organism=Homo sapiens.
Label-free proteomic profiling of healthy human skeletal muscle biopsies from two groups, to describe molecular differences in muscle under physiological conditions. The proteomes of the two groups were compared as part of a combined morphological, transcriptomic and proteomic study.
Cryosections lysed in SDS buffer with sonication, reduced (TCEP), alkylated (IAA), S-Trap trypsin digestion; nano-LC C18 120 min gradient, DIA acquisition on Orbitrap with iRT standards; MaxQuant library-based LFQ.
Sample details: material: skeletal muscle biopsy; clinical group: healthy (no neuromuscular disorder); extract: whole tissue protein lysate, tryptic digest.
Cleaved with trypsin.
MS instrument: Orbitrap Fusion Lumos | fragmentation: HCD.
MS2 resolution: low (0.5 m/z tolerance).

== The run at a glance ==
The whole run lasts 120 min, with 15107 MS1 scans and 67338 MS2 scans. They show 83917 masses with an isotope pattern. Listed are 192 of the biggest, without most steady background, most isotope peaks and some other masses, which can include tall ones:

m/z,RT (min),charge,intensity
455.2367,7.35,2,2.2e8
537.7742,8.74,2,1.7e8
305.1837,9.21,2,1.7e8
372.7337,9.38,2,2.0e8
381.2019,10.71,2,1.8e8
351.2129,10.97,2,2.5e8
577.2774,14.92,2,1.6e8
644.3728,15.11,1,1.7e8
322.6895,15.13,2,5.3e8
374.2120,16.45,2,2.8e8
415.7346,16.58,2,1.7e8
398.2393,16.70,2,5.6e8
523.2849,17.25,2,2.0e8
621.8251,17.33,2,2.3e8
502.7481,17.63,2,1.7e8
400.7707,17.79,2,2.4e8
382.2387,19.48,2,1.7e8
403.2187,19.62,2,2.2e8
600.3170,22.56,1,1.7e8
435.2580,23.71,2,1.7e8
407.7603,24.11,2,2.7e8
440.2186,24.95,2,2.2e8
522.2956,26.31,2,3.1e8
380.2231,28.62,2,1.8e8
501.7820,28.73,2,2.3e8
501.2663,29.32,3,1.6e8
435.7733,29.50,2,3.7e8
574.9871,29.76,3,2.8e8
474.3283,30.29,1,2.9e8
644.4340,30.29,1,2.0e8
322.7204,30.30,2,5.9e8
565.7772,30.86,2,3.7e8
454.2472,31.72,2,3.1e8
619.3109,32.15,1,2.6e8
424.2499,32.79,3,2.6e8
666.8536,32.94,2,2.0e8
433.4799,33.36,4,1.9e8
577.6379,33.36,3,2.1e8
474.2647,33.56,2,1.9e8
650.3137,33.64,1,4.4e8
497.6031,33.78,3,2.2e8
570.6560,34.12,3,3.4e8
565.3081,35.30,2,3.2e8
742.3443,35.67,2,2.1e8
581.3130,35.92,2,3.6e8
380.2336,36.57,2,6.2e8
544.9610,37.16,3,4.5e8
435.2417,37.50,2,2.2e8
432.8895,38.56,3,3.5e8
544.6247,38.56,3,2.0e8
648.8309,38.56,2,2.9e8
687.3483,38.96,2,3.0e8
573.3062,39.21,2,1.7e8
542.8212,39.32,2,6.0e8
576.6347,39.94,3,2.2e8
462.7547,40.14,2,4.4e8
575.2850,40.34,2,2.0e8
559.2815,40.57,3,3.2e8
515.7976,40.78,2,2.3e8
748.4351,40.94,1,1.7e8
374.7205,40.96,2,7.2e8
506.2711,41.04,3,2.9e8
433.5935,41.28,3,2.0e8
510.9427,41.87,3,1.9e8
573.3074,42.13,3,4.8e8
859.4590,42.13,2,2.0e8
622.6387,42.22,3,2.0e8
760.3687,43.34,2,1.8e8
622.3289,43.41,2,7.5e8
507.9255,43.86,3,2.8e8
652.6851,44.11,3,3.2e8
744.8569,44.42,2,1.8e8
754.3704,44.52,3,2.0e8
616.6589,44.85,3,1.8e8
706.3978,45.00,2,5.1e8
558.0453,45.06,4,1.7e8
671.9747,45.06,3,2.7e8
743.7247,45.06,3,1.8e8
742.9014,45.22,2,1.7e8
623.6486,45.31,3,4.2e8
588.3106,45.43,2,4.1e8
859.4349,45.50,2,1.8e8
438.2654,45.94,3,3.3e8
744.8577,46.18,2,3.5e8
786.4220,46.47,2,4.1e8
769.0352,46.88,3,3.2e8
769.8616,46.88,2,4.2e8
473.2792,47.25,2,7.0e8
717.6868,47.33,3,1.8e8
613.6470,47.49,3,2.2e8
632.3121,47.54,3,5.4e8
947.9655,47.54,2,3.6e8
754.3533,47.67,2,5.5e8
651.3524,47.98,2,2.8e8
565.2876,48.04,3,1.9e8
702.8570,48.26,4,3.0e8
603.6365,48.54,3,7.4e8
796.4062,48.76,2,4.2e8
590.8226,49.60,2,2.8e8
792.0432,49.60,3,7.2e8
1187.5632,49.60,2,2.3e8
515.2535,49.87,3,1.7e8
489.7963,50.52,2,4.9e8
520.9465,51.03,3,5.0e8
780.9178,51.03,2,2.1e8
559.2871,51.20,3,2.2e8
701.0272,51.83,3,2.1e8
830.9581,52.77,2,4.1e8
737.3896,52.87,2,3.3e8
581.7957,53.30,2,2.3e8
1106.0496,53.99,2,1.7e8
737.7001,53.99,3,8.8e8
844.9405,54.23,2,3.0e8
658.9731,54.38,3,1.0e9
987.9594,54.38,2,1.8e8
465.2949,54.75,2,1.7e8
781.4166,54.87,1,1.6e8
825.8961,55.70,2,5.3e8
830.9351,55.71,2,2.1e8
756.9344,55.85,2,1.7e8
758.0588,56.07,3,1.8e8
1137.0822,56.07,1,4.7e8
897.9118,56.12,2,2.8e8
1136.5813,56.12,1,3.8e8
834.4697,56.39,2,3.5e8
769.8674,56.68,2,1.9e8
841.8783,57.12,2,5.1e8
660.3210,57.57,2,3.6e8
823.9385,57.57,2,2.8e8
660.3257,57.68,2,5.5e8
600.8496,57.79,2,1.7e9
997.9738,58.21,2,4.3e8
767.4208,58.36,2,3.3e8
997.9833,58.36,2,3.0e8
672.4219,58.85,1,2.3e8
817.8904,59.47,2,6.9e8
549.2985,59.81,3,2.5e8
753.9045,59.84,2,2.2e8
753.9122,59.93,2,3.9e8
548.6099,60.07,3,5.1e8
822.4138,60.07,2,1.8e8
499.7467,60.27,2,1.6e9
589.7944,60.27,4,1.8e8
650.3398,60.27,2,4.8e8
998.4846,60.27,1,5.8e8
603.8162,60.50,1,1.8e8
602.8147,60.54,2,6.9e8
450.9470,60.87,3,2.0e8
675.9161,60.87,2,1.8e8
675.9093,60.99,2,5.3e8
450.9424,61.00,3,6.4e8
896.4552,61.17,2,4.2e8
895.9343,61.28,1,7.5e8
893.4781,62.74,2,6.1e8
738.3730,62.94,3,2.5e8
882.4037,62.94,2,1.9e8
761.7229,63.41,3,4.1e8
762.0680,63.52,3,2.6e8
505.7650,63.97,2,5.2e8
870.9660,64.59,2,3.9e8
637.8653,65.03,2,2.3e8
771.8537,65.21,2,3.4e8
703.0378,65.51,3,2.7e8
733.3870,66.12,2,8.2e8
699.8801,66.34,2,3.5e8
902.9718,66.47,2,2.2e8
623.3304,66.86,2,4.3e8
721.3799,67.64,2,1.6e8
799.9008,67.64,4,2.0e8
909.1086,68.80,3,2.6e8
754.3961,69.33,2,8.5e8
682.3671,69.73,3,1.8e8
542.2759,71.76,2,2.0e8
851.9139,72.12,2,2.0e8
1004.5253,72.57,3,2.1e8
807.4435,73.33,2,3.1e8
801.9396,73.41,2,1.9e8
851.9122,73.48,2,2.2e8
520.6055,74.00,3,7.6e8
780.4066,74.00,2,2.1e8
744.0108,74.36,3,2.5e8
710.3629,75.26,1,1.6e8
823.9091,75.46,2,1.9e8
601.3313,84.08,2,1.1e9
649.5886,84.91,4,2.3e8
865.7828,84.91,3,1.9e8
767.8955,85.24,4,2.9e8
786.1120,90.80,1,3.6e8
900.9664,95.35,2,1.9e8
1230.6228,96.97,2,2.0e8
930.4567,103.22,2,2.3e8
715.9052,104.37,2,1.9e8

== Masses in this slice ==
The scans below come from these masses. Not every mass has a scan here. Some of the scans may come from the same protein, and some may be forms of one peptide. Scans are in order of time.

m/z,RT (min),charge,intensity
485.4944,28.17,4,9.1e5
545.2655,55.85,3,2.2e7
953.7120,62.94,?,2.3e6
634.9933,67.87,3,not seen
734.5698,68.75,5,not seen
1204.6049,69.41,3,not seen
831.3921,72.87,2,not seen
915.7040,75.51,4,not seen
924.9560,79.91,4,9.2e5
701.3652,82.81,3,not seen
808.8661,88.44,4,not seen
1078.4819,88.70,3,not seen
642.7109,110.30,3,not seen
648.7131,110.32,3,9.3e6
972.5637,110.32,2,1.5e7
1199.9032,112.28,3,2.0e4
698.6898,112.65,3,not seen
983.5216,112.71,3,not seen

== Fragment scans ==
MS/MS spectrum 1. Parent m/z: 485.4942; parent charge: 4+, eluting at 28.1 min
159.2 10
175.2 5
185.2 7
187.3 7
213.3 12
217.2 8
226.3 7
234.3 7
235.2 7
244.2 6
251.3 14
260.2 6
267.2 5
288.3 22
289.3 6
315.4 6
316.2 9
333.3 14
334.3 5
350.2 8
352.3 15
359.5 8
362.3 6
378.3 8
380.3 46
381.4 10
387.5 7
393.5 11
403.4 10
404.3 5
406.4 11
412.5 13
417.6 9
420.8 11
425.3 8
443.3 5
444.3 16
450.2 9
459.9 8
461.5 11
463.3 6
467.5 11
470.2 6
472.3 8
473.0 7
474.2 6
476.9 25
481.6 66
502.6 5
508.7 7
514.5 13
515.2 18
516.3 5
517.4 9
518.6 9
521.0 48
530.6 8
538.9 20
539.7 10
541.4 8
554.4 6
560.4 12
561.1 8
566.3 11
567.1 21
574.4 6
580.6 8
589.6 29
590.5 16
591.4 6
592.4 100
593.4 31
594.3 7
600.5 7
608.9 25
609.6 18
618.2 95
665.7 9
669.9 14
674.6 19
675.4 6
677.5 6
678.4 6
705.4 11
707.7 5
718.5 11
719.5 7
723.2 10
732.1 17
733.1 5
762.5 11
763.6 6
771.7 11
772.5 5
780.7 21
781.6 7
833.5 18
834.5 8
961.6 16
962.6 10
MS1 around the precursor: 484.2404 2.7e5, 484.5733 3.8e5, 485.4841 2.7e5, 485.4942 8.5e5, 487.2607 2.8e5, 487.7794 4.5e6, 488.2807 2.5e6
Leading candidate: (fo)-TLHPDLGTDKDKEQWK
P(correct): 70%
Also possible: T(fo)LHPDLGTDKDKEQWK (prob. 5%)
Too few site-determining ions to place the modification firmly.
Peak labels (top candidate): 592.4 -> b5, 618.2 -> y10²⁺, 521.0 -> y13³⁺, 380.3 -> b3, 593.4 -> b5 isotope, 589.6 -> y9²⁺, 780.7 -> y13²⁺, 538.9 -> y8²⁺, 674.6 -> y11²⁺, 833.5 -> y6, 732.1 -> y12²⁺, 961.6 -> y7, 352.3 -> a3, 333.3 -> y2, 718.5 -> y5, 705.4 -> b6, 762.5 -> b7, 159.2 -> imm W, 381.4 -> b3 isotope, 962.6 -> y7 isotope, 316.2 -> y2-NH3, 417.6 -> y6²⁺, 834.5 -> y6 isotope, 574.4 -> b5-H2O, 763.6 -> b7 isotope, 362.3 -> b3-H2O, 443.3 -> y3-H2O

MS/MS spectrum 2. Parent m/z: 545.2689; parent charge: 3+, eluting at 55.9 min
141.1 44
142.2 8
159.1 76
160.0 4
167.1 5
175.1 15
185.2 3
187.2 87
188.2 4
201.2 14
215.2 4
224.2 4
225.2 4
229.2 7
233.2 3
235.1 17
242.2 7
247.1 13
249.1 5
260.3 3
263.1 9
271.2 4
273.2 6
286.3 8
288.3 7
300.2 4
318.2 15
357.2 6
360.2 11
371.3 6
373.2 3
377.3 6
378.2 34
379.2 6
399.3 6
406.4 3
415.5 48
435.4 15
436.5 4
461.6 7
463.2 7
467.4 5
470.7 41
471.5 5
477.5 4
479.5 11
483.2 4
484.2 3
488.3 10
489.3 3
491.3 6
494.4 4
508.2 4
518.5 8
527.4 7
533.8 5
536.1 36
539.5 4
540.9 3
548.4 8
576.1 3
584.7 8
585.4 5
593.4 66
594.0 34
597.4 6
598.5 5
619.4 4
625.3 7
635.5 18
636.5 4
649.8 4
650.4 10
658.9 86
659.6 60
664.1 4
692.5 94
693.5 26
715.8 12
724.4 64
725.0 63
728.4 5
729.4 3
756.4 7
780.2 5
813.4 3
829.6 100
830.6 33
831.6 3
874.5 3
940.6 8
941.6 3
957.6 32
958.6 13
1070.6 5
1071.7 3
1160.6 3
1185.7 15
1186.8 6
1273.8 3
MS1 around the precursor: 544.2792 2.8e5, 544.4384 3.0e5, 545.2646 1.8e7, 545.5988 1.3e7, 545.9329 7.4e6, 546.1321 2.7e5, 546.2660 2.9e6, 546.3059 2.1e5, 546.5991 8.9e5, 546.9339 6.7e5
Leading candidate: GEMMDLQHGSLFLR
P(correct): 99%
Also possible: none
Peak labels: 829.6 -> y7, 692.5 -> y6, 187.2 -> b2, 658.9 -> y11²⁺, 159.1 -> a2, 593.4 -> y10²⁺, 724.4 -> y12²⁺, 415.5 -> y7²⁺, 536.1 -> y9²⁺, 830.6 -> y7 isotope, 957.6 -> y8, 693.5 -> y6 isotope, 635.5 -> y5, 175.1 -> y1, 435.4 -> y3, 1185.7 -> y10, 318.2 -> b3, 958.6 -> y8 isotope, 479.5 -> y8²⁺, 548.4 -> y4, 288.3 -> y2, 1186.8 -> y10 isotope, 1070.6 -> y9, 436.5 -> y3 isotope, 636.5 -> y5 isotope, 300.2 -> b3-H2O, 1071.7 -> y9 isotope

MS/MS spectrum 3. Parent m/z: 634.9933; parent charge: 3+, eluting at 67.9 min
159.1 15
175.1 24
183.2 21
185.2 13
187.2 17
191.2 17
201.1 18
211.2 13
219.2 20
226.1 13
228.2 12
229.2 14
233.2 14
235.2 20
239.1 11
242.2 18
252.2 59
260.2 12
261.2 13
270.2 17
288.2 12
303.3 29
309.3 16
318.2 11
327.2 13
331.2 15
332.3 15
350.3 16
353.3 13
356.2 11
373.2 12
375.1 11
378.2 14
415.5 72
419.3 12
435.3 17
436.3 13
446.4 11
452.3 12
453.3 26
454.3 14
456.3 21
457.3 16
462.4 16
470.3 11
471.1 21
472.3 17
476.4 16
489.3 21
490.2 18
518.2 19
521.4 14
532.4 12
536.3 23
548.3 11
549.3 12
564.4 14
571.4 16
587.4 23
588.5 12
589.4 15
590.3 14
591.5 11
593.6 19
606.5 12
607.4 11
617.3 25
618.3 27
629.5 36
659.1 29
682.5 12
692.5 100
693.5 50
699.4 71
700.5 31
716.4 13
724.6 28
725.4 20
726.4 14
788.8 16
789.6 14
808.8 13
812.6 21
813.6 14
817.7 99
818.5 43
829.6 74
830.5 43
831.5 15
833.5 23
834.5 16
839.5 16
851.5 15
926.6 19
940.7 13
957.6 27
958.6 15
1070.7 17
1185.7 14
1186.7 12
Relative to scan 2, this peptide measures about 269.17 Da heavier. The peaks in common include that scan's y7, y7²⁺, y8, y9, y10, y10²⁺, y11²⁺ and y12²⁺. Moved by the same mass: that scan's b2 to 456.3 (b4 here), b3 to 587.4 (b5 here).
Leading candidate: (fo)-LKGEMMDLQHGSLFLR
P(correct): 80%
Also possible: LK(fo)GEMMDLQHGSLFLR (prob. 5%)
Too few site-determining ions to place the modification firmly.
Peak labels (top candidate): 692.5 -> y6, 817.7 -> y14²⁺, 829.6 -> y7, 415.5 -> y7²⁺, 252.2 -> b2-H2O, 693.5 -> y6 isotope, 830.5 -> y7 isotope, 629.5 -> parent-H2O³⁺, 659.1 -> y11²⁺, 724.6 -> y12²⁺, 957.6 -> y8, 175.1 -> y1, 587.4 -> b5, 833.5 -> b7, 456.3 -> b4, 593.6 -> y10²⁺, 242.2 -> a2, 270.2 -> b2, 435.3 -> y3, 1070.7 -> y9, 309.3 -> b3-H2O, 958.6 -> y8 isotope, 1185.7 -> y10, 327.2 -> b3, 606.5 -> b10²⁺, 288.2 -> y2, 588.5 -> b5 isotope, 1186.7 -> y10 isotope

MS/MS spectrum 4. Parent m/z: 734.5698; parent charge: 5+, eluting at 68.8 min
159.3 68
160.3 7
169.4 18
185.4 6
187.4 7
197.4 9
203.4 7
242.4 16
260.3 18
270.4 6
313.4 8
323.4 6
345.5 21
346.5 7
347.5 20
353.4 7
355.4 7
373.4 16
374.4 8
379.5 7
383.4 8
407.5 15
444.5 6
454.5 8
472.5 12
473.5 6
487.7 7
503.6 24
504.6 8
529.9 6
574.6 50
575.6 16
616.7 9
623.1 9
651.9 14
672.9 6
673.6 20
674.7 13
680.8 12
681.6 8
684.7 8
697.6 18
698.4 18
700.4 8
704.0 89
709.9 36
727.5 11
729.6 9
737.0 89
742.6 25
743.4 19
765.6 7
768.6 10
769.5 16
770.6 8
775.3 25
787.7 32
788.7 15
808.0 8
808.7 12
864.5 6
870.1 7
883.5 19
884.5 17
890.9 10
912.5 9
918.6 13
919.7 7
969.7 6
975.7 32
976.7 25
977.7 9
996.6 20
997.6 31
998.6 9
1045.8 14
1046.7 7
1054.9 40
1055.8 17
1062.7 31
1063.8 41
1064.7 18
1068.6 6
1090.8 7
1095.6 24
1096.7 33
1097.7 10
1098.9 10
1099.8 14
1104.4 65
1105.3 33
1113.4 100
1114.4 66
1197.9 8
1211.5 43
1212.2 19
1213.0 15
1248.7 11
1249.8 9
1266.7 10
Leading candidate: LGVHPLSC(cam)HGWVLGEHGDSSVPVWSGMNVAGVSLK
P(correct): 99%
Also possible: none
Peak labels: 1113.4 -> b21²⁺, 159.3 -> imm W, 1104.4 -> b21-H2O²⁺, 574.6 -> y6, 1211.5 -> b23²⁺, 1063.8 -> b20²⁺, 1054.9 -> b20-H2O²⁺, 787.7 -> y8, 975.7 -> y10, 1062.7 -> y11, 503.6 -> y5, 673.6 -> y7, 347.5 -> y3, 260.3 -> y2, 575.6 -> y6 isotope, 242.4 -> a3 or y2-H2O, 407.5 -> b4, 788.7 -> y8 isotope, 918.6 -> y9, 1248.7 -> y12, 890.9 -> b16²⁺, 623.1 -> b11²⁺, 1249.8 -> y12 isotope, 504.6 -> y5 isotope, 919.7 -> y9 isotope, 379.5 -> a4, 529.9 -> b10²⁺, 864.5 -> b8, 270.4 -> b3

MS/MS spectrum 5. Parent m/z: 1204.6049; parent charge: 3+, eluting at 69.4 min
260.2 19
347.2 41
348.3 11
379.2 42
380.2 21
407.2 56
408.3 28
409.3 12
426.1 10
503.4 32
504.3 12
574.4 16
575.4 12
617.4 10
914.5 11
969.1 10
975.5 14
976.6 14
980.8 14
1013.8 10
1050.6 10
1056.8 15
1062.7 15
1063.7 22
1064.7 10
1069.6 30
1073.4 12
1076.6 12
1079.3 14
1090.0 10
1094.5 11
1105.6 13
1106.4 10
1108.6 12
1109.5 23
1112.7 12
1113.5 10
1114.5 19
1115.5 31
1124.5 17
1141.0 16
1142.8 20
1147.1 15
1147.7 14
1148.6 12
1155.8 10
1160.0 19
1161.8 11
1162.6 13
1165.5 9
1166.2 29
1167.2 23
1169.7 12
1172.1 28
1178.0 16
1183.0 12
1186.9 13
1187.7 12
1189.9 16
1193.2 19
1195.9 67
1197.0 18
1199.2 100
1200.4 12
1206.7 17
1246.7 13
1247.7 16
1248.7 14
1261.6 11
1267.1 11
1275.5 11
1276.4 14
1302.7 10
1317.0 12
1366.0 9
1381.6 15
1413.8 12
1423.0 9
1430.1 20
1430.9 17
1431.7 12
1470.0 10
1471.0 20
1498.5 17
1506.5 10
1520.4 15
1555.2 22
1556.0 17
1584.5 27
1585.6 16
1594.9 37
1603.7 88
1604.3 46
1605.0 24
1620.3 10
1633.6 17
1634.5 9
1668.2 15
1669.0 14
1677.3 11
Compared with scan 4, the neutral mass is about 57.02 Da lighter. Shared peaks include scan 4's b4, y2, y3, y5, y6, y10 and y11.
Leading candidate: LGVHPLSCHGWVLGEHGDSSVPVWSGMNVAGVSLK
P(correct): 90%
Also possible: none
Peak labels: 1603.7 -> y31²⁺, 407.2 -> b4, 379.2 -> a4, 347.2 -> y3, 503.4 -> y5, 1555.2 -> b30²⁺ or y30²⁺, 260.2 -> y2, 1498.5 -> y29²⁺, 1633.6 -> b32²⁺, 574.4 -> y6, 1062.7 -> y11, 975.5 -> y10, 617.4 -> b6

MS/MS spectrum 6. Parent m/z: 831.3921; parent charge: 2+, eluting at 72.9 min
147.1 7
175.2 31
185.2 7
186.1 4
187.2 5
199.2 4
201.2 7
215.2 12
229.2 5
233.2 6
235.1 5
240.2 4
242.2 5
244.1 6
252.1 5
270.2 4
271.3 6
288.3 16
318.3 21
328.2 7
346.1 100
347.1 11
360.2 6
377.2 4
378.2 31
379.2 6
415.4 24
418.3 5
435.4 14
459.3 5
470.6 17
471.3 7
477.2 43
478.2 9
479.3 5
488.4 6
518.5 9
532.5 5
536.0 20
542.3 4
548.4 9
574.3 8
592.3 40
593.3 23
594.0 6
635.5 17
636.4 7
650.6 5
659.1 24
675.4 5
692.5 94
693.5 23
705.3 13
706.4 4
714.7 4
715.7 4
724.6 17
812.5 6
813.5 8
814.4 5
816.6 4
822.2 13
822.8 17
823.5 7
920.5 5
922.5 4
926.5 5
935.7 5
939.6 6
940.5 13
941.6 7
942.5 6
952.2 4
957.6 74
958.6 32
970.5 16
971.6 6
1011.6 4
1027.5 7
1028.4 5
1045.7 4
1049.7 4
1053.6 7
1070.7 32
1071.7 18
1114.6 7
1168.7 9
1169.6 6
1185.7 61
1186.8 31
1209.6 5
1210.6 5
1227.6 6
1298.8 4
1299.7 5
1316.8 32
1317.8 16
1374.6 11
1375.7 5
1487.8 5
Relative to scan 2, the neutral mass is about 27.98 Da heavier. Recurring here: that scan's y6, y7²⁺, y8, y9, y9²⁺, y10, y11²⁺ and y12²⁺. Moved by the same mass: scan 2's b2 to 215.2, b3 to 346.1.
Leading candidate: (fo)-GEMMDLQHGSLFLR
P(correct): 90%
Also possible: none
Peak labels: 346.1 -> b3, 692.5 -> y6, 957.6 -> y8, 1185.7 -> y10, 477.2 -> b4, 592.3 -> b5, 1070.7 -> y9, 958.6 -> y8 isotope, 1316.8 -> y11, 175.2 -> y1, 1186.8 -> y10 isotope, 659.1 -> y11²⁺, 415.4 -> y7²⁺, 693.5 -> y6 isotope, 318.3 -> a3, 536.0 -> y9²⁺, 1071.7 -> y9 isotope, 822.8 -> parent-H2O²⁺, 635.5 -> y5, 724.6 -> y12²⁺, 470.6 -> y8-H2O²⁺, 288.3 -> y2, 970.5 -> b8, 1317.8 -> y11 isotope, 435.4 -> y3, 705.3 -> b6, 940.5 -> y8-NH3, 215.2 -> b2, 1374.6 -> b12, 478.2 -> b4 isotope, 548.4 -> y4, 1168.7 -> y10-NH3, 574.3 -> b5-H2O, 941.6 -> y8-NH3 isotope, 1027.5 -> b9, 636.4 -> y5 isotope, 1114.6 -> b10, 328.2 -> b3-H2O, 1053.6 -> y9-NH3, 1227.6 -> b11, 271.3 -> y2-NH3, 939.6 -> y8-H2O, 812.5 -> y7-NH3, 971.6 -> b8 isotope, 1169.6 -> y10-NH3 isotope, 1375.7 -> b12 isotope, 187.2 -> a2, 1487.8 -> b13, 459.3 -> b4-H2O, 1028.4 -> b9 isotope, 1209.6 -> b11-H2O, 418.3 -> y3-NH3, 1299.7 -> y11-NH3, 675.4 -> y6-NH3, 270.2 -> y2-H2O, 1298.8 -> y11-H2O, 706.4 -> b6 isotope

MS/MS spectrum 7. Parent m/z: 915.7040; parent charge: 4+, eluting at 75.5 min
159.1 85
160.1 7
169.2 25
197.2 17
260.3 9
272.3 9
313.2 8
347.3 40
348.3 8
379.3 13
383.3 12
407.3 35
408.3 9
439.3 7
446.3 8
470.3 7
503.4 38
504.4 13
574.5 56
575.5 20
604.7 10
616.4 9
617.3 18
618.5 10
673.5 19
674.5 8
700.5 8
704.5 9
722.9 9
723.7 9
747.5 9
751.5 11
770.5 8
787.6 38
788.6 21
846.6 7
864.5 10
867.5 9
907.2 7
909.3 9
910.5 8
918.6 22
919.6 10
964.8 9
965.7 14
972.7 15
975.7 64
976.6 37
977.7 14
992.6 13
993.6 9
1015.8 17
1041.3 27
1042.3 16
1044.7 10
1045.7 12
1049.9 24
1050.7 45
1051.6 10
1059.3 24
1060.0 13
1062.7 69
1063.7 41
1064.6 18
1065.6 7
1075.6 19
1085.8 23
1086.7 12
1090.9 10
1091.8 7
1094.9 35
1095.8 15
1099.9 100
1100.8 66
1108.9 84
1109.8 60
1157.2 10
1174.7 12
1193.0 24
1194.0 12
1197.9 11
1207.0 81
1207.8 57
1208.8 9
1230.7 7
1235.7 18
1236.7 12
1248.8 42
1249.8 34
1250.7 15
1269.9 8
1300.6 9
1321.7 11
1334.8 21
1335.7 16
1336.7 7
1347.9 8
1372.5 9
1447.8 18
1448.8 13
Against scan 4, the neutral mass is about 9.03 Da lighter. Recurring here: scan 4's y5, y6, y7, y8, y9, y10, y11 and y12. Shifted by that mass, divided by the ion's charge: scan 4's b20²⁺ to 1059.3, b21²⁺ to 1108.9, b23²⁺ to 1207.0.
Leading candidate: LGVHPLSC(triox)HGWVLGEHGDSSVPVWSGMNVAGVSLK
P(correct): 85%
Also possible: none
Peak labels: 159.1 -> imm W, 1108.9 -> b21²⁺, 1207.0 -> b23²⁺, 1062.7 -> y11, 975.7 -> y10, 574.5 -> y6, 1248.8 -> y12, 1063.7 -> y11 isotope, 347.3 -> y3, 787.6 -> y8, 503.4 -> y5, 976.6 -> y10 isotope, 407.3 -> b4, 1249.8 -> y12 isotope, 1059.3 -> b20²⁺, 918.6 -> y9, 788.6 -> y8 isotope, 1334.8 -> b12 or y26²⁺, 575.5 -> y6 isotope, 673.5 -> y7, 1447.8 -> b13, 1235.7 -> b11, 1015.8 -> b19²⁺, 992.6 -> b9, 1448.8 -> b13 isotope, 1236.7 -> b11 isotope, 1197.9 -> b23-H2O²⁺, 919.6 -> y9 isotope, 1157.2 -> b22²⁺, 704.5 -> b7, 408.3 -> b4 isotope, 993.6 -> b9 isotope, 260.3 -> y2, 674.5 -> y7 isotope, 1347.9 -> y13, 446.3 -> y4, 1230.7 -> y12-H2O

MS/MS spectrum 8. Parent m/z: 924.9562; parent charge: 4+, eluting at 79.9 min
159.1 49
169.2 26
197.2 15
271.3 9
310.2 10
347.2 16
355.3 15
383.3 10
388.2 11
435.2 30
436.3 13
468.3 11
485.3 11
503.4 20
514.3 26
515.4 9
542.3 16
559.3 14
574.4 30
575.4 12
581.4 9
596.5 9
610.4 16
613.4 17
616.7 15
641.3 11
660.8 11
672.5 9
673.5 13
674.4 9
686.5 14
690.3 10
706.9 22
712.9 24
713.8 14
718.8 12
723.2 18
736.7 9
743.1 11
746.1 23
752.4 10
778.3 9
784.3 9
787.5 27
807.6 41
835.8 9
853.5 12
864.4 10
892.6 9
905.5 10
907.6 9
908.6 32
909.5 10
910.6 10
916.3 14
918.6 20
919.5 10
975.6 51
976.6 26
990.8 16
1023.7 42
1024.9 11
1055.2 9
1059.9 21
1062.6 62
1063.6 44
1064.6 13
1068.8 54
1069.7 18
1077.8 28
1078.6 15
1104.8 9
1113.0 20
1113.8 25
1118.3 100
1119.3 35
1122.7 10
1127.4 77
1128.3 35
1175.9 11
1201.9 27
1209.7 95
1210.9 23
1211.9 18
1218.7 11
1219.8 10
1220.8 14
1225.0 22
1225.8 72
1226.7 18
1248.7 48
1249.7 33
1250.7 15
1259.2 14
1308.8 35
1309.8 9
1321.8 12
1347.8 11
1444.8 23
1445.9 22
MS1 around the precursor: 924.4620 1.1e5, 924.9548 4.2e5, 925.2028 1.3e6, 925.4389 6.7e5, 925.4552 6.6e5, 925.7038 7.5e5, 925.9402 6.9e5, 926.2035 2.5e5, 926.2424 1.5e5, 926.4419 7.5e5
Compared with scan 4, the neutral mass is about 27.98 Da heavier. Shared peaks include that scan's y5, y6, y7, y8, y9, y10, y11 and y12. Shifted by that mass, divided by the ion's charge: scan 4's b4 to 435.2, b8 to 892.6, b20²⁺ to 1077.8, b21²⁺ to 1127.4.
Leading candidate: (fo)-LGVHPLSC(cam)HGWVLGEHGDSSVPVWSGMNVAGVSLK
P(correct): 55%
Also possible: none
Peak labels: 1127.4 -> b21²⁺, 1062.6 -> y11, 975.6 -> y10, 159.1 -> imm W, 1248.7 -> y12, 1063.6 -> y11 isotope, 1249.7 -> y12 isotope, 435.2 -> b4, 574.4 -> y6, 1077.8 -> b20²⁺, 787.5 -> y8, 976.6 -> y10 isotope, 1444.8 -> y14, 1445.9 -> y14 isotope, 918.6 -> y9, 503.4 -> y5, 723.2 -> y14²⁺, 347.2 -> y3, 990.8 -> b18²⁺, 686.5 -> b12²⁺, 673.5 -> y7, 436.3 -> b4 isotope, 575.4 -> y6 isotope, 743.1 -> b13²⁺, 1175.9 -> b22²⁺, 485.3 -> y5-H2O, 1347.8 -> y13, 919.5 -> y9 isotope, 892.6 -> b8

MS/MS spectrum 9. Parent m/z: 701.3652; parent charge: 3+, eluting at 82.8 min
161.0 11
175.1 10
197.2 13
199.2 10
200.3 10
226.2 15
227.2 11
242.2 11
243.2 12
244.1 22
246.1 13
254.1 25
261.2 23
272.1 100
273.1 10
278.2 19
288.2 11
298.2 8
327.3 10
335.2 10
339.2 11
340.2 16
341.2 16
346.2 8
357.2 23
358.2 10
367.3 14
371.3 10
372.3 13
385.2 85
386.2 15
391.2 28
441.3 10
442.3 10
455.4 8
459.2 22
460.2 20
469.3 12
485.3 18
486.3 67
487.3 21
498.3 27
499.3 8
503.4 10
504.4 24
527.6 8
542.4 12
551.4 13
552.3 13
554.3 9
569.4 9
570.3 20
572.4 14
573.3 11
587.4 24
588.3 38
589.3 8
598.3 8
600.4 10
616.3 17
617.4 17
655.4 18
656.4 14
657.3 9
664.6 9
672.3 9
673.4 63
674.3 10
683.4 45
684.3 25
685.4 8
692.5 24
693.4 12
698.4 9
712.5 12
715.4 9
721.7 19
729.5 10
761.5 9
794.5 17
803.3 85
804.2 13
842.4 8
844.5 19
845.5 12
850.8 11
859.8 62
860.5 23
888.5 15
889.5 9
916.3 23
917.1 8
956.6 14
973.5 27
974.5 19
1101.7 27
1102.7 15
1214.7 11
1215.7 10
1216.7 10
Leading candidate: (fo)-DQLIYNLLKEEQTPQNK
P(correct): 85%
Also possible: none
Peak labels: 272.1 -> b2, 385.2 -> b3, 803.3 -> y13²⁺, 486.3 -> y4, 859.8 -> y14²⁺, 498.3 -> b4, 973.5 -> y8, 1101.7 -> y9, 254.1 -> b2-H2O, 587.4 -> y5, 916.3 -> y15²⁺, 261.2 -> y2, 244.1 -> a2 or y2-NH3, 570.3 -> y5-NH3, 844.5 -> y7, 721.7 -> y12²⁺, 974.5 -> y8 isotope, 386.2 -> b3 isotope, 888.5 -> b7, 1102.7 -> y9 isotope, 551.4 -> y9²⁺, 372.3 -> y3-NH3, 469.3 -> y4-NH3, 845.5 -> y7 isotope, 243.2 -> y2-H2O, 1214.7 -> y10, 371.3 -> y3-H2O, 1215.7 -> y10 isotope, 664.6 -> y11²⁺, 889.5 -> b7 isotope, 715.4 -> y6, 569.4 -> y5-H2O, 698.4 -> y6-NH3, 499.3 -> b4 isotope

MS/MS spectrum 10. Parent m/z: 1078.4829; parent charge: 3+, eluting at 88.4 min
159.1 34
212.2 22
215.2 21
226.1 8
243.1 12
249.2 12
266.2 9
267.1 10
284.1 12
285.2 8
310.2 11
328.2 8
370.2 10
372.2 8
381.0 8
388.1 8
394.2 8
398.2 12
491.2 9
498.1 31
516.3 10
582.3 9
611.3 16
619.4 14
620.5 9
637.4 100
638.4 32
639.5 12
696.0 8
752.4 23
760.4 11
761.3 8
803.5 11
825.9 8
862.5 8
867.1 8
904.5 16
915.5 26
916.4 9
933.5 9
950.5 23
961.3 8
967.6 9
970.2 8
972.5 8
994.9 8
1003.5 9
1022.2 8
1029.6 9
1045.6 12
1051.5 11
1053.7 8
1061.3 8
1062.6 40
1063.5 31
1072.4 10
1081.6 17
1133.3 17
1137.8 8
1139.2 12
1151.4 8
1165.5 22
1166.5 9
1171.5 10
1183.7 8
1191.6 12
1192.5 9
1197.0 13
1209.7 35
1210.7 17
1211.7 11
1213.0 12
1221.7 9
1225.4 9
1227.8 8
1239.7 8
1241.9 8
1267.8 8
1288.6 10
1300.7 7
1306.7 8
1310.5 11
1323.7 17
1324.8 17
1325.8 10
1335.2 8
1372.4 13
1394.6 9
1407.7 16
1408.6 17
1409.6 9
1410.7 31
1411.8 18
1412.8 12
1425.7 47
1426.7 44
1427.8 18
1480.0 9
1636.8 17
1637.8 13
Leading candidate: ELFEFHFMQTDPNWSNFFYDPQQHK via the M+1 peak
P(correct): 95%
Also possible: none
Peak labels: 637.4 -> y5, 1425.7 -> b11, 1426.7 -> b11 isotope, 1062.6 -> y8, 1209.7 -> y9 or b9, 159.1 -> imm W, 638.4 -> y5 isotope, 1410.7 -> y11, 1063.5 -> y8 isotope, 915.5 -> y7, 752.4 -> y6, 950.5 -> b7, 215.2 -> a2, 1411.8 -> y11 isotope, 1081.6 -> b8, 1636.8 -> b13, 1323.7 -> y10, 1324.8 -> y10 isotope, 1407.7 -> b11-H2O, 904.5 -> y14²⁺, 619.4 -> y5-H2O, 1637.8 -> b13 isotope, 284.1 -> y2, 243.1 -> b2, 1045.6 -> y8-NH3, 1191.6 -> b9-H2O or y9-H2O, 1310.5 -> b10, 803.5 -> b6, 1072.4 -> parent-H2O³⁺, 916.4 -> y7 isotope, 1003.5 -> b16-H2O²⁺ or y16-H2O²⁺, 1306.7 -> y10-NH3, 394.2 -> y3-H2O, 372.2 -> b3-H2O

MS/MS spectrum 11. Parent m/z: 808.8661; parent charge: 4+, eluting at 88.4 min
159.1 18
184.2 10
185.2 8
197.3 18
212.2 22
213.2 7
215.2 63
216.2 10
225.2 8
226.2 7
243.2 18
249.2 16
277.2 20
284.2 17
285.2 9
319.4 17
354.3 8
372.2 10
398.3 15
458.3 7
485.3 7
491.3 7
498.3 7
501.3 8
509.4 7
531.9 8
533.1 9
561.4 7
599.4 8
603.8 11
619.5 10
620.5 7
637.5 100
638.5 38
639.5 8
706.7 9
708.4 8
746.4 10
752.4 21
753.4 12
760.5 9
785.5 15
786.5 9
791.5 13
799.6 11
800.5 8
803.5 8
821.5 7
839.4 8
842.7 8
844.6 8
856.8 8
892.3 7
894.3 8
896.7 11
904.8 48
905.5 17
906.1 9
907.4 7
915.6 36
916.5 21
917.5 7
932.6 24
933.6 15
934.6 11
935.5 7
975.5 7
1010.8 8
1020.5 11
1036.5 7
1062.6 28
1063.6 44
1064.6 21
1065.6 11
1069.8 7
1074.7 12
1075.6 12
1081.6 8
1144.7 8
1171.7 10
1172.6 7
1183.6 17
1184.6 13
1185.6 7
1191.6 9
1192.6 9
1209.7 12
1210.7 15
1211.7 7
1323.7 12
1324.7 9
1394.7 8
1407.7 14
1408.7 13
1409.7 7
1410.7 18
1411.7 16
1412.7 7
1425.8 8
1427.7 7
Leading candidate: ELFEFHFMQTDPNWSNFFYDPQQHK
P(correct): 99%
Also possible: none
Peak labels: 637.5 -> y5, 215.2 -> a2, 904.8 -> y14²⁺, 1063.6 -> b8-H2O, 638.5 -> y5 isotope, 915.6 -> y7, 1062.6 -> y8, 932.6 -> b7-H2O, 916.5 -> y7 isotope, 1064.6 -> b8-H2O isotope, 752.4 -> y6, 1410.7 -> y11, 159.1 -> imm W, 243.2 -> b2, 284.2 -> y2, 319.4 -> y5²⁺, 1411.7 -> y11 isotope, 933.6 -> b7-H2O isotope, 785.5 -> b6-H2O, 1407.7 -> b11-H2O, 1408.7 -> b11-H2O isotope, 1323.7 -> y10, 1209.7 -> y9 or b9, 753.4 -> y6 isotope, 372.2 -> b3-H2O, 1324.7 -> y10 isotope, 786.5 -> b6-H2O isotope, 1192.6 -> b9-NH3 or y9-NH3, 1191.6 -> y9-H2O or b9-H2O, 225.2 -> b2-H2O, 803.5 -> b6, 501.3 -> b4-H2O, 1425.8 -> b11, 1081.6 -> b8, 531.9 -> y8²⁺, 491.3 -> a4, 458.3 -> y7²⁺

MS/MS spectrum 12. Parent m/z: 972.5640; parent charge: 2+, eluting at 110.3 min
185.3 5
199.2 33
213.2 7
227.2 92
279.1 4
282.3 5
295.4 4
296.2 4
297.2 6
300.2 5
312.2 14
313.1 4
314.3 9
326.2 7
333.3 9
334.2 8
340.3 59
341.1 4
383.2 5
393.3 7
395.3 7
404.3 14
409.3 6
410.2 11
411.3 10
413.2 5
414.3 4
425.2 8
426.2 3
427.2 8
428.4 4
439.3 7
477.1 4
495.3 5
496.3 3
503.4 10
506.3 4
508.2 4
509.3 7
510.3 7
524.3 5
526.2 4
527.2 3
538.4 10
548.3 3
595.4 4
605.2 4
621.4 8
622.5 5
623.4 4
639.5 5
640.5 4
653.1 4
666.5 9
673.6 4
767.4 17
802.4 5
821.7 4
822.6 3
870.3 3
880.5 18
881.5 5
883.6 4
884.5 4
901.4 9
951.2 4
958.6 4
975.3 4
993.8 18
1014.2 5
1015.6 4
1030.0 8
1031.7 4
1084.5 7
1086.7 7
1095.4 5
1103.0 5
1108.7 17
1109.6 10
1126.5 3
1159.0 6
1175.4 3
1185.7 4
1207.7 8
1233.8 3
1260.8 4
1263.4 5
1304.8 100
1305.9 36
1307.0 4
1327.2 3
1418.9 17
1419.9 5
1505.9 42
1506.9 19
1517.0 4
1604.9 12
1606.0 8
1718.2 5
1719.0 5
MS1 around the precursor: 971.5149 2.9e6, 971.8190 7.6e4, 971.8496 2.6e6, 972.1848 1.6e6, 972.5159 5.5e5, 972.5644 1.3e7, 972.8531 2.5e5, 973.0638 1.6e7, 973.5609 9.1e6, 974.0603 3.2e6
Leading candidate: LLIVSNPVDILTYVAWK
P(correct): 90%
Also possible: LIIVSNPVDILTYVAWK (prob. 5%)
Leucine and isoleucine cannot be told apart here.
Peak labels (top candidate): 1304.8 -> y11, 227.2 -> b2, 340.3 -> b3, 1505.9 -> y13, 1305.9 -> y11 isotope, 199.2 -> a2, 1506.9 -> y13 isotope, 993.8 -> y8, 880.5 -> y7, 767.4 -> y6, 1108.7 -> y9, 1418.9 -> y12, 404.3 -> y3, 312.2 -> a3, 1604.9 -> y14, 503.4 -> y4, 1109.6 -> y9 isotope, 333.3 -> y2, 666.5 -> y5, 1606.0 -> y14 isotope, 1207.7 -> y10, 439.3 -> b4, 1419.9 -> y12 isotope, 881.5 -> y7 isotope, 640.5 -> b6, 1260.8 -> b12-H2O, 653.1 -> y11²⁺

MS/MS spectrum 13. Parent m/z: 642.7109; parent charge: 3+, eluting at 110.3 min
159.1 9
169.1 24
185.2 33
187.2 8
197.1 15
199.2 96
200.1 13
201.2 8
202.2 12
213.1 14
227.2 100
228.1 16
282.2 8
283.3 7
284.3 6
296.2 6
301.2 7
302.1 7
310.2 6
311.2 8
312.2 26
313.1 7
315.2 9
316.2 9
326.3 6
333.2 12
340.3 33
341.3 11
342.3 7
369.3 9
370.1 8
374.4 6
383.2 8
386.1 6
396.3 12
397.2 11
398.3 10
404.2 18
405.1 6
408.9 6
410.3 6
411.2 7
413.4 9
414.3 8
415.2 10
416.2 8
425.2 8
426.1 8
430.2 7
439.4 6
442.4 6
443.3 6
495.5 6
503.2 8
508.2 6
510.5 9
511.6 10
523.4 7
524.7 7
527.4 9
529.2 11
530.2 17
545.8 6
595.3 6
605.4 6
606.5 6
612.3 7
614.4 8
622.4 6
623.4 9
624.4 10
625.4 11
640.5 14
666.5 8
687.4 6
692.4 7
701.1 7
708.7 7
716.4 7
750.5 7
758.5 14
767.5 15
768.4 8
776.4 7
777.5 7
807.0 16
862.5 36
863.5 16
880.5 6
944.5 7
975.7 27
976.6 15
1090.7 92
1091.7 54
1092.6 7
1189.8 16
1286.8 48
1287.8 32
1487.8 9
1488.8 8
Relative to scan 12, the neutral mass is about 18.00 Da lighter. Recurring here: that scan's b3, b4, b6, y2, y3, y5, y6 and y7. Moved by the same mass: scan 12's y9 to 1090.7, y10 to 1189.8, y11 to 1286.8, y13 to 1487.8.
Leading candidate: LLIVSNPVD(-h2o)ILTYVAWK
P(correct): 65%
Also possible: LIIVSNPVD(-h2o)ILTYVAWK (prob. 20%)
Leucine and isoleucine cannot be told apart here.
Peak labels (top candidate): 227.2 -> b2, 199.2 -> a2, 1090.7 -> y9, 1091.7 -> y9 isotope, 1286.8 -> y11, 862.5 -> y7-H2O, 340.3 -> b3, 1287.8 -> y11 isotope, 975.7 -> y8-H2O, 404.2 -> y3, 1189.8 -> y10, 976.6 -> y8-H2O isotope, 767.5 -> y6, 640.5 -> b6, 333.2 -> y2, 623.4 -> b6-NH3, 1487.8 -> y13, 159.1 -> imm W, 666.5 -> y5, 768.4 -> y6 isotope, 1488.8 -> y13 isotope, 750.5 -> y6-NH3, 701.1 -> y12²⁺, 405.1 -> y3 isotope, 880.5 -> y7, 545.8 -> y9²⁺, 595.3 -> y10²⁺, 439.4 -> b4

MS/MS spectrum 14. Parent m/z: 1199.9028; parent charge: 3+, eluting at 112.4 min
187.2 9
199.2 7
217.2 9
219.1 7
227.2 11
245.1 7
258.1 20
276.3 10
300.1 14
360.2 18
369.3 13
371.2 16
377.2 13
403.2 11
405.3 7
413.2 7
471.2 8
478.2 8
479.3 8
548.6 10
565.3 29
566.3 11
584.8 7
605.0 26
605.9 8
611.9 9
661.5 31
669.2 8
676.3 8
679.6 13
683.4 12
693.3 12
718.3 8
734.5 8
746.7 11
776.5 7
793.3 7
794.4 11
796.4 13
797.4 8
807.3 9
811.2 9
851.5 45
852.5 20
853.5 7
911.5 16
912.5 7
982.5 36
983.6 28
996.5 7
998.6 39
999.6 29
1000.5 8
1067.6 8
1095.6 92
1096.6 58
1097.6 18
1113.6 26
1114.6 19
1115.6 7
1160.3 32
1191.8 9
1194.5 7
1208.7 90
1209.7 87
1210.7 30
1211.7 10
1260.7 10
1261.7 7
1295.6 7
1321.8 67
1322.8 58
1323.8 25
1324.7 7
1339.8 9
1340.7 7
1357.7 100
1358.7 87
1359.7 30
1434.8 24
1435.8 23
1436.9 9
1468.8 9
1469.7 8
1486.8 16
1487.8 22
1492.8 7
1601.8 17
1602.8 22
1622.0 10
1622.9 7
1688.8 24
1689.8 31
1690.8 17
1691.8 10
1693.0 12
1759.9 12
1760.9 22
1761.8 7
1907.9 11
Leading candidate: VMEDAHLDAILILGEAFASDEPFDFGTQSTTEK
P(correct): 99%
Also possible: none
Peak labels: 1357.7 -> y12, 1095.6 -> b10, 1208.7 -> b11, 1358.7 -> y12 isotope, 1321.8 -> b12, 1322.8 -> b12 isotope, 1096.6 -> b10 isotope, 851.5 -> y8, 998.6 -> y9, 982.5 -> b9, 661.5 -> b12²⁺, 1689.8 -> y15 isotope, 565.3 -> y5, 999.6 -> y9 isotope, 983.6 -> b9 isotope, 1113.6 -> y10, 605.0 -> b11²⁺, 1688.8 -> y15, 1434.8 -> b13, 1435.8 -> b13 isotope, 852.5 -> y8 isotope, 1114.6 -> y10 isotope, 360.2 -> b3, 1601.8 -> y14, 1486.8 -> y13, 911.5 -> b8, 377.2 -> y3, 679.6 -> y12²⁺, 796.4 -> b7, 683.4 -> b6, 1759.9 -> y16, 693.3 -> y6, 566.3 -> y5 isotope, 794.4 -> y7, 746.7 -> b14²⁺, 276.3 -> y2, 1260.7 -> y11, 548.6 -> b10²⁺, 1468.8 -> y13-H2O, 811.2 -> b15²⁺, 1339.8 -> y12-H2O, 478.2 -> y4, 797.4 -> b7 isotope, 676.3 -> y6-NH3, 776.5 -> y7-H2O, 1261.7 -> y11 isotope, 912.5 -> b8 isotope

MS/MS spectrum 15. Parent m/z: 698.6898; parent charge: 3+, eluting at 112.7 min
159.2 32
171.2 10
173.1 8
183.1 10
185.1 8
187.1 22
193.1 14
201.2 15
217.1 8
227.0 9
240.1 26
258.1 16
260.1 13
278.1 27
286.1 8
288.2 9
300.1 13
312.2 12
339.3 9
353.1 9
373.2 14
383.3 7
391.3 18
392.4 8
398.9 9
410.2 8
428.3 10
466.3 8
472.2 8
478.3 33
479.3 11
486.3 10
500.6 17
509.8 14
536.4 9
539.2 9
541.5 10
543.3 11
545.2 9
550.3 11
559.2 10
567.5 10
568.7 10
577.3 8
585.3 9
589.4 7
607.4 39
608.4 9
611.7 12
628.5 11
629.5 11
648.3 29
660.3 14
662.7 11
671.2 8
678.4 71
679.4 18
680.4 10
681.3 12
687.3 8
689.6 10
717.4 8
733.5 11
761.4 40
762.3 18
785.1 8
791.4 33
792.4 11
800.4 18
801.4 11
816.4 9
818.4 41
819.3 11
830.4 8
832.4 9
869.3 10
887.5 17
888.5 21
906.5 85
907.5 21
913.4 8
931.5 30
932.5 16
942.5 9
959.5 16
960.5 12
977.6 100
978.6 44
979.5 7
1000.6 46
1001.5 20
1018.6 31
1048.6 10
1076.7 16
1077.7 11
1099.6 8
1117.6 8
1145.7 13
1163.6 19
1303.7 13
Leading candidate: GYT(-h2o)SWAIGLSVADLAESIMK
P(correct): 75%
Also possible: GYTS(-h2o)WAIGLSVADLAESIMK (prob. 5%)
Too few site-determining ions to place the modification firmly.
Peak labels (top candidate): 977.6 -> y9, 906.5 -> y8, 678.4 -> y6, 1000.6 -> b10-H2O, 978.6 -> y9 isotope, 818.4 -> b8, 761.4 -> b7, 607.4 -> y5, 791.4 -> y7, 478.3 -> y4, 159.2 -> imm W, 1018.6 -> b10, 931.5 -> b9, 648.3 -> b6, 278.1 -> y2, 907.5 -> y8 isotope, 888.5 -> y8-H2O, 1001.5 -> b10-H2O isotope, 1163.6 -> y11, 391.3 -> y3, 762.3 -> b7 isotope, 679.4 -> y6 isotope, 959.5 -> y9-H2O, 932.5 -> b9 isotope, 1076.7 -> y10, 193.1 -> a2, 509.8 -> b10²⁺, 373.2 -> b4-H2O or y3-H2O, 1303.7 -> b13, 260.1 -> y2-H2O, 792.4 -> y7 isotope, 1077.7 -> y10 isotope, 479.3 -> y4 isotope, 819.3 -> b8 isotope, 559.2 -> b5-H2O or b11²⁺, 608.4 -> y5 isotope, 577.3 -> b5, 1117.6 -> b11, 466.3 -> b9²⁺, 286.1 -> b3-H2O, 1099.6 -> b11-H2O, 589.4 -> y5-H2O

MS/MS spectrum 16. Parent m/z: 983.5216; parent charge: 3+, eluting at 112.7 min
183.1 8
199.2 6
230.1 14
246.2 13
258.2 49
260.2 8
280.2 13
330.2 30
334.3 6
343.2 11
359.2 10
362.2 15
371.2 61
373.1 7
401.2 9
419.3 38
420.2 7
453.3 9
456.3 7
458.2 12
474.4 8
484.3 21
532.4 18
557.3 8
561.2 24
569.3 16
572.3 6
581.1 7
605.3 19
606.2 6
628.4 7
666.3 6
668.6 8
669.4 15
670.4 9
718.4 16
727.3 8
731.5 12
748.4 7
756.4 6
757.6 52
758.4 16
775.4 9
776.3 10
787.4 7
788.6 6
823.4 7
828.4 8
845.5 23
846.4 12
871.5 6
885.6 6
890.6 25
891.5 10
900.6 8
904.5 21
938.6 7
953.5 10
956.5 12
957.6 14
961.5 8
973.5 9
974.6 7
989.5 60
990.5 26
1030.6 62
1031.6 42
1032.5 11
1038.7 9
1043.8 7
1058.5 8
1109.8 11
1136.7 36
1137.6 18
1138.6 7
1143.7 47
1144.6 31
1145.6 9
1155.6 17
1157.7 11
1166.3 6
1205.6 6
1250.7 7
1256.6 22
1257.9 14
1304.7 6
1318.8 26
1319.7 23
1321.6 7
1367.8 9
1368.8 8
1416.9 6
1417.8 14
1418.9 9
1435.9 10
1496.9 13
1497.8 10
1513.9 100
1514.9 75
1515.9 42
Leading candidate: (fo)-GLYGIKDDVFLSVPC(cam)ILGQNGISDLVK
P(correct): 80%
Also possible: none
Peak labels: 1513.9 -> y14, 1514.9 -> y14 isotope, 1030.6 -> y10, 989.5 -> b9, 757.6 -> y14²⁺, 1143.7 -> y11, 1031.6 -> y10 isotope, 419.3 -> b4, 1136.7 -> b10, 1144.6 -> y11 isotope, 990.5 -> b9 isotope, 1318.8 -> b12-H2O, 890.6 -> b8, 845.5 -> y8, 532.4 -> b5, 1137.6 -> b10 isotope, 718.4 -> b13²⁺, 362.2 -> b3, 1417.8 -> b13-H2O, 246.2 -> y2, 731.5 -> y7, 846.4 -> y8 isotope, 1109.8 -> b20²⁺, 1435.9 -> b13, 891.5 -> b8 isotope, 1418.9 -> b13-H2O isotope, 775.4 -> b7, 973.5 -> y9, 401.2 -> b4-H2O, 474.4 -> y4, 1043.8 -> b19-H2O²⁺, 420.2 -> b4 isotope, 456.3 -> y4-H2O, 1416.9 -> y13, 334.3 -> a3, 199.2 -> b2

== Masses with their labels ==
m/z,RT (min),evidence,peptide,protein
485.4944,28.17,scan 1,(fo)-TLHPDLGTDKDKEQWK (uncertain),"LDHA, if the peptide is right"
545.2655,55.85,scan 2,GEMMDLQHGSLFLR,LDHA
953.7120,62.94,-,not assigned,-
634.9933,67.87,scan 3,(fo)-LKGEMMDLQHGSLFLR (site uncertain),LDHA
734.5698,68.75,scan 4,LGVHPLSC(cam)HGWVLGEHGDSSVPVWSGMNVAGVSLK,LDHA
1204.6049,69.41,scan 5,LGVHPLSCHGWVLGEHGDSSVPVWSGMNVAGVSLK,LDHA
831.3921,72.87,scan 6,(fo)-GEMMDLQHGSLFLR,LDHA
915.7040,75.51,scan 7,LGVHPLSC(triox)HGWVLGEHGDSSVPVWSGMNVAGVSLK,LDHA
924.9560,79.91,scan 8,(fo)-LGVHPLSC(cam)HGWVLGEHGDSSVPVWSGMNVAGVSLK (uncertain),"LDHA, if the peptide is right"
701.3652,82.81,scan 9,(fo)-DQLIYNLLKEEQTPQNK,LDHA
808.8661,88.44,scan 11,ELFEFHFMQTDPNWSNFFYDPQQHK,COQ8A
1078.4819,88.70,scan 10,ELFEFHFMQTDPNWSNFFYDPQQHK via the M+1 peak,COQ8A
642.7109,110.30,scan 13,LLIVSNPVD(-h2o)ILTYVAWK (I or L uncertain),LDHA (or a close relative)
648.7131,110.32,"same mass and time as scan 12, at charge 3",LLIVSNPVDILTYVAWK,LDHA (or a close relative)
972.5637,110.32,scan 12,LLIVSNPVDILTYVAWK,LDHA (or a close relative)
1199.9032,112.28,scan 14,VMEDAHLDAILILGEAFASDEPFDFGTQSTTEK,COQ8A
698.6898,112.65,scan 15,GYT(-h2o)SWAIGLSVADLAESIMK (site uncertain),LDHA
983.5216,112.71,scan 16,(fo)-GLYGIKDDVFLSVPC(cam)ILGQNGISDLVK (uncertain),"LDHA, if the peptide is right"

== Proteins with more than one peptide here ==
- Scans 2, 3, 4, 5, 6, 7, 9, 12, 13 and 15: 6 peptides of L-lactate dehydrogenase A chain (LDHA, P00338). These scans cover residues 6-22, 58-73, 133-149, 178-212 and 246-265 of its 332 residues. 1 of the peptides could also come from a close relative. Scans 1, 8 and 16 may belong here too.
- Scans 10, 11 and 14: 2 peptides of Atypical kinase COQ8A, mitochondrial (COQ8A, Q8NI60). These scans cover residues 478-502 and 554-586 of its 647 residues.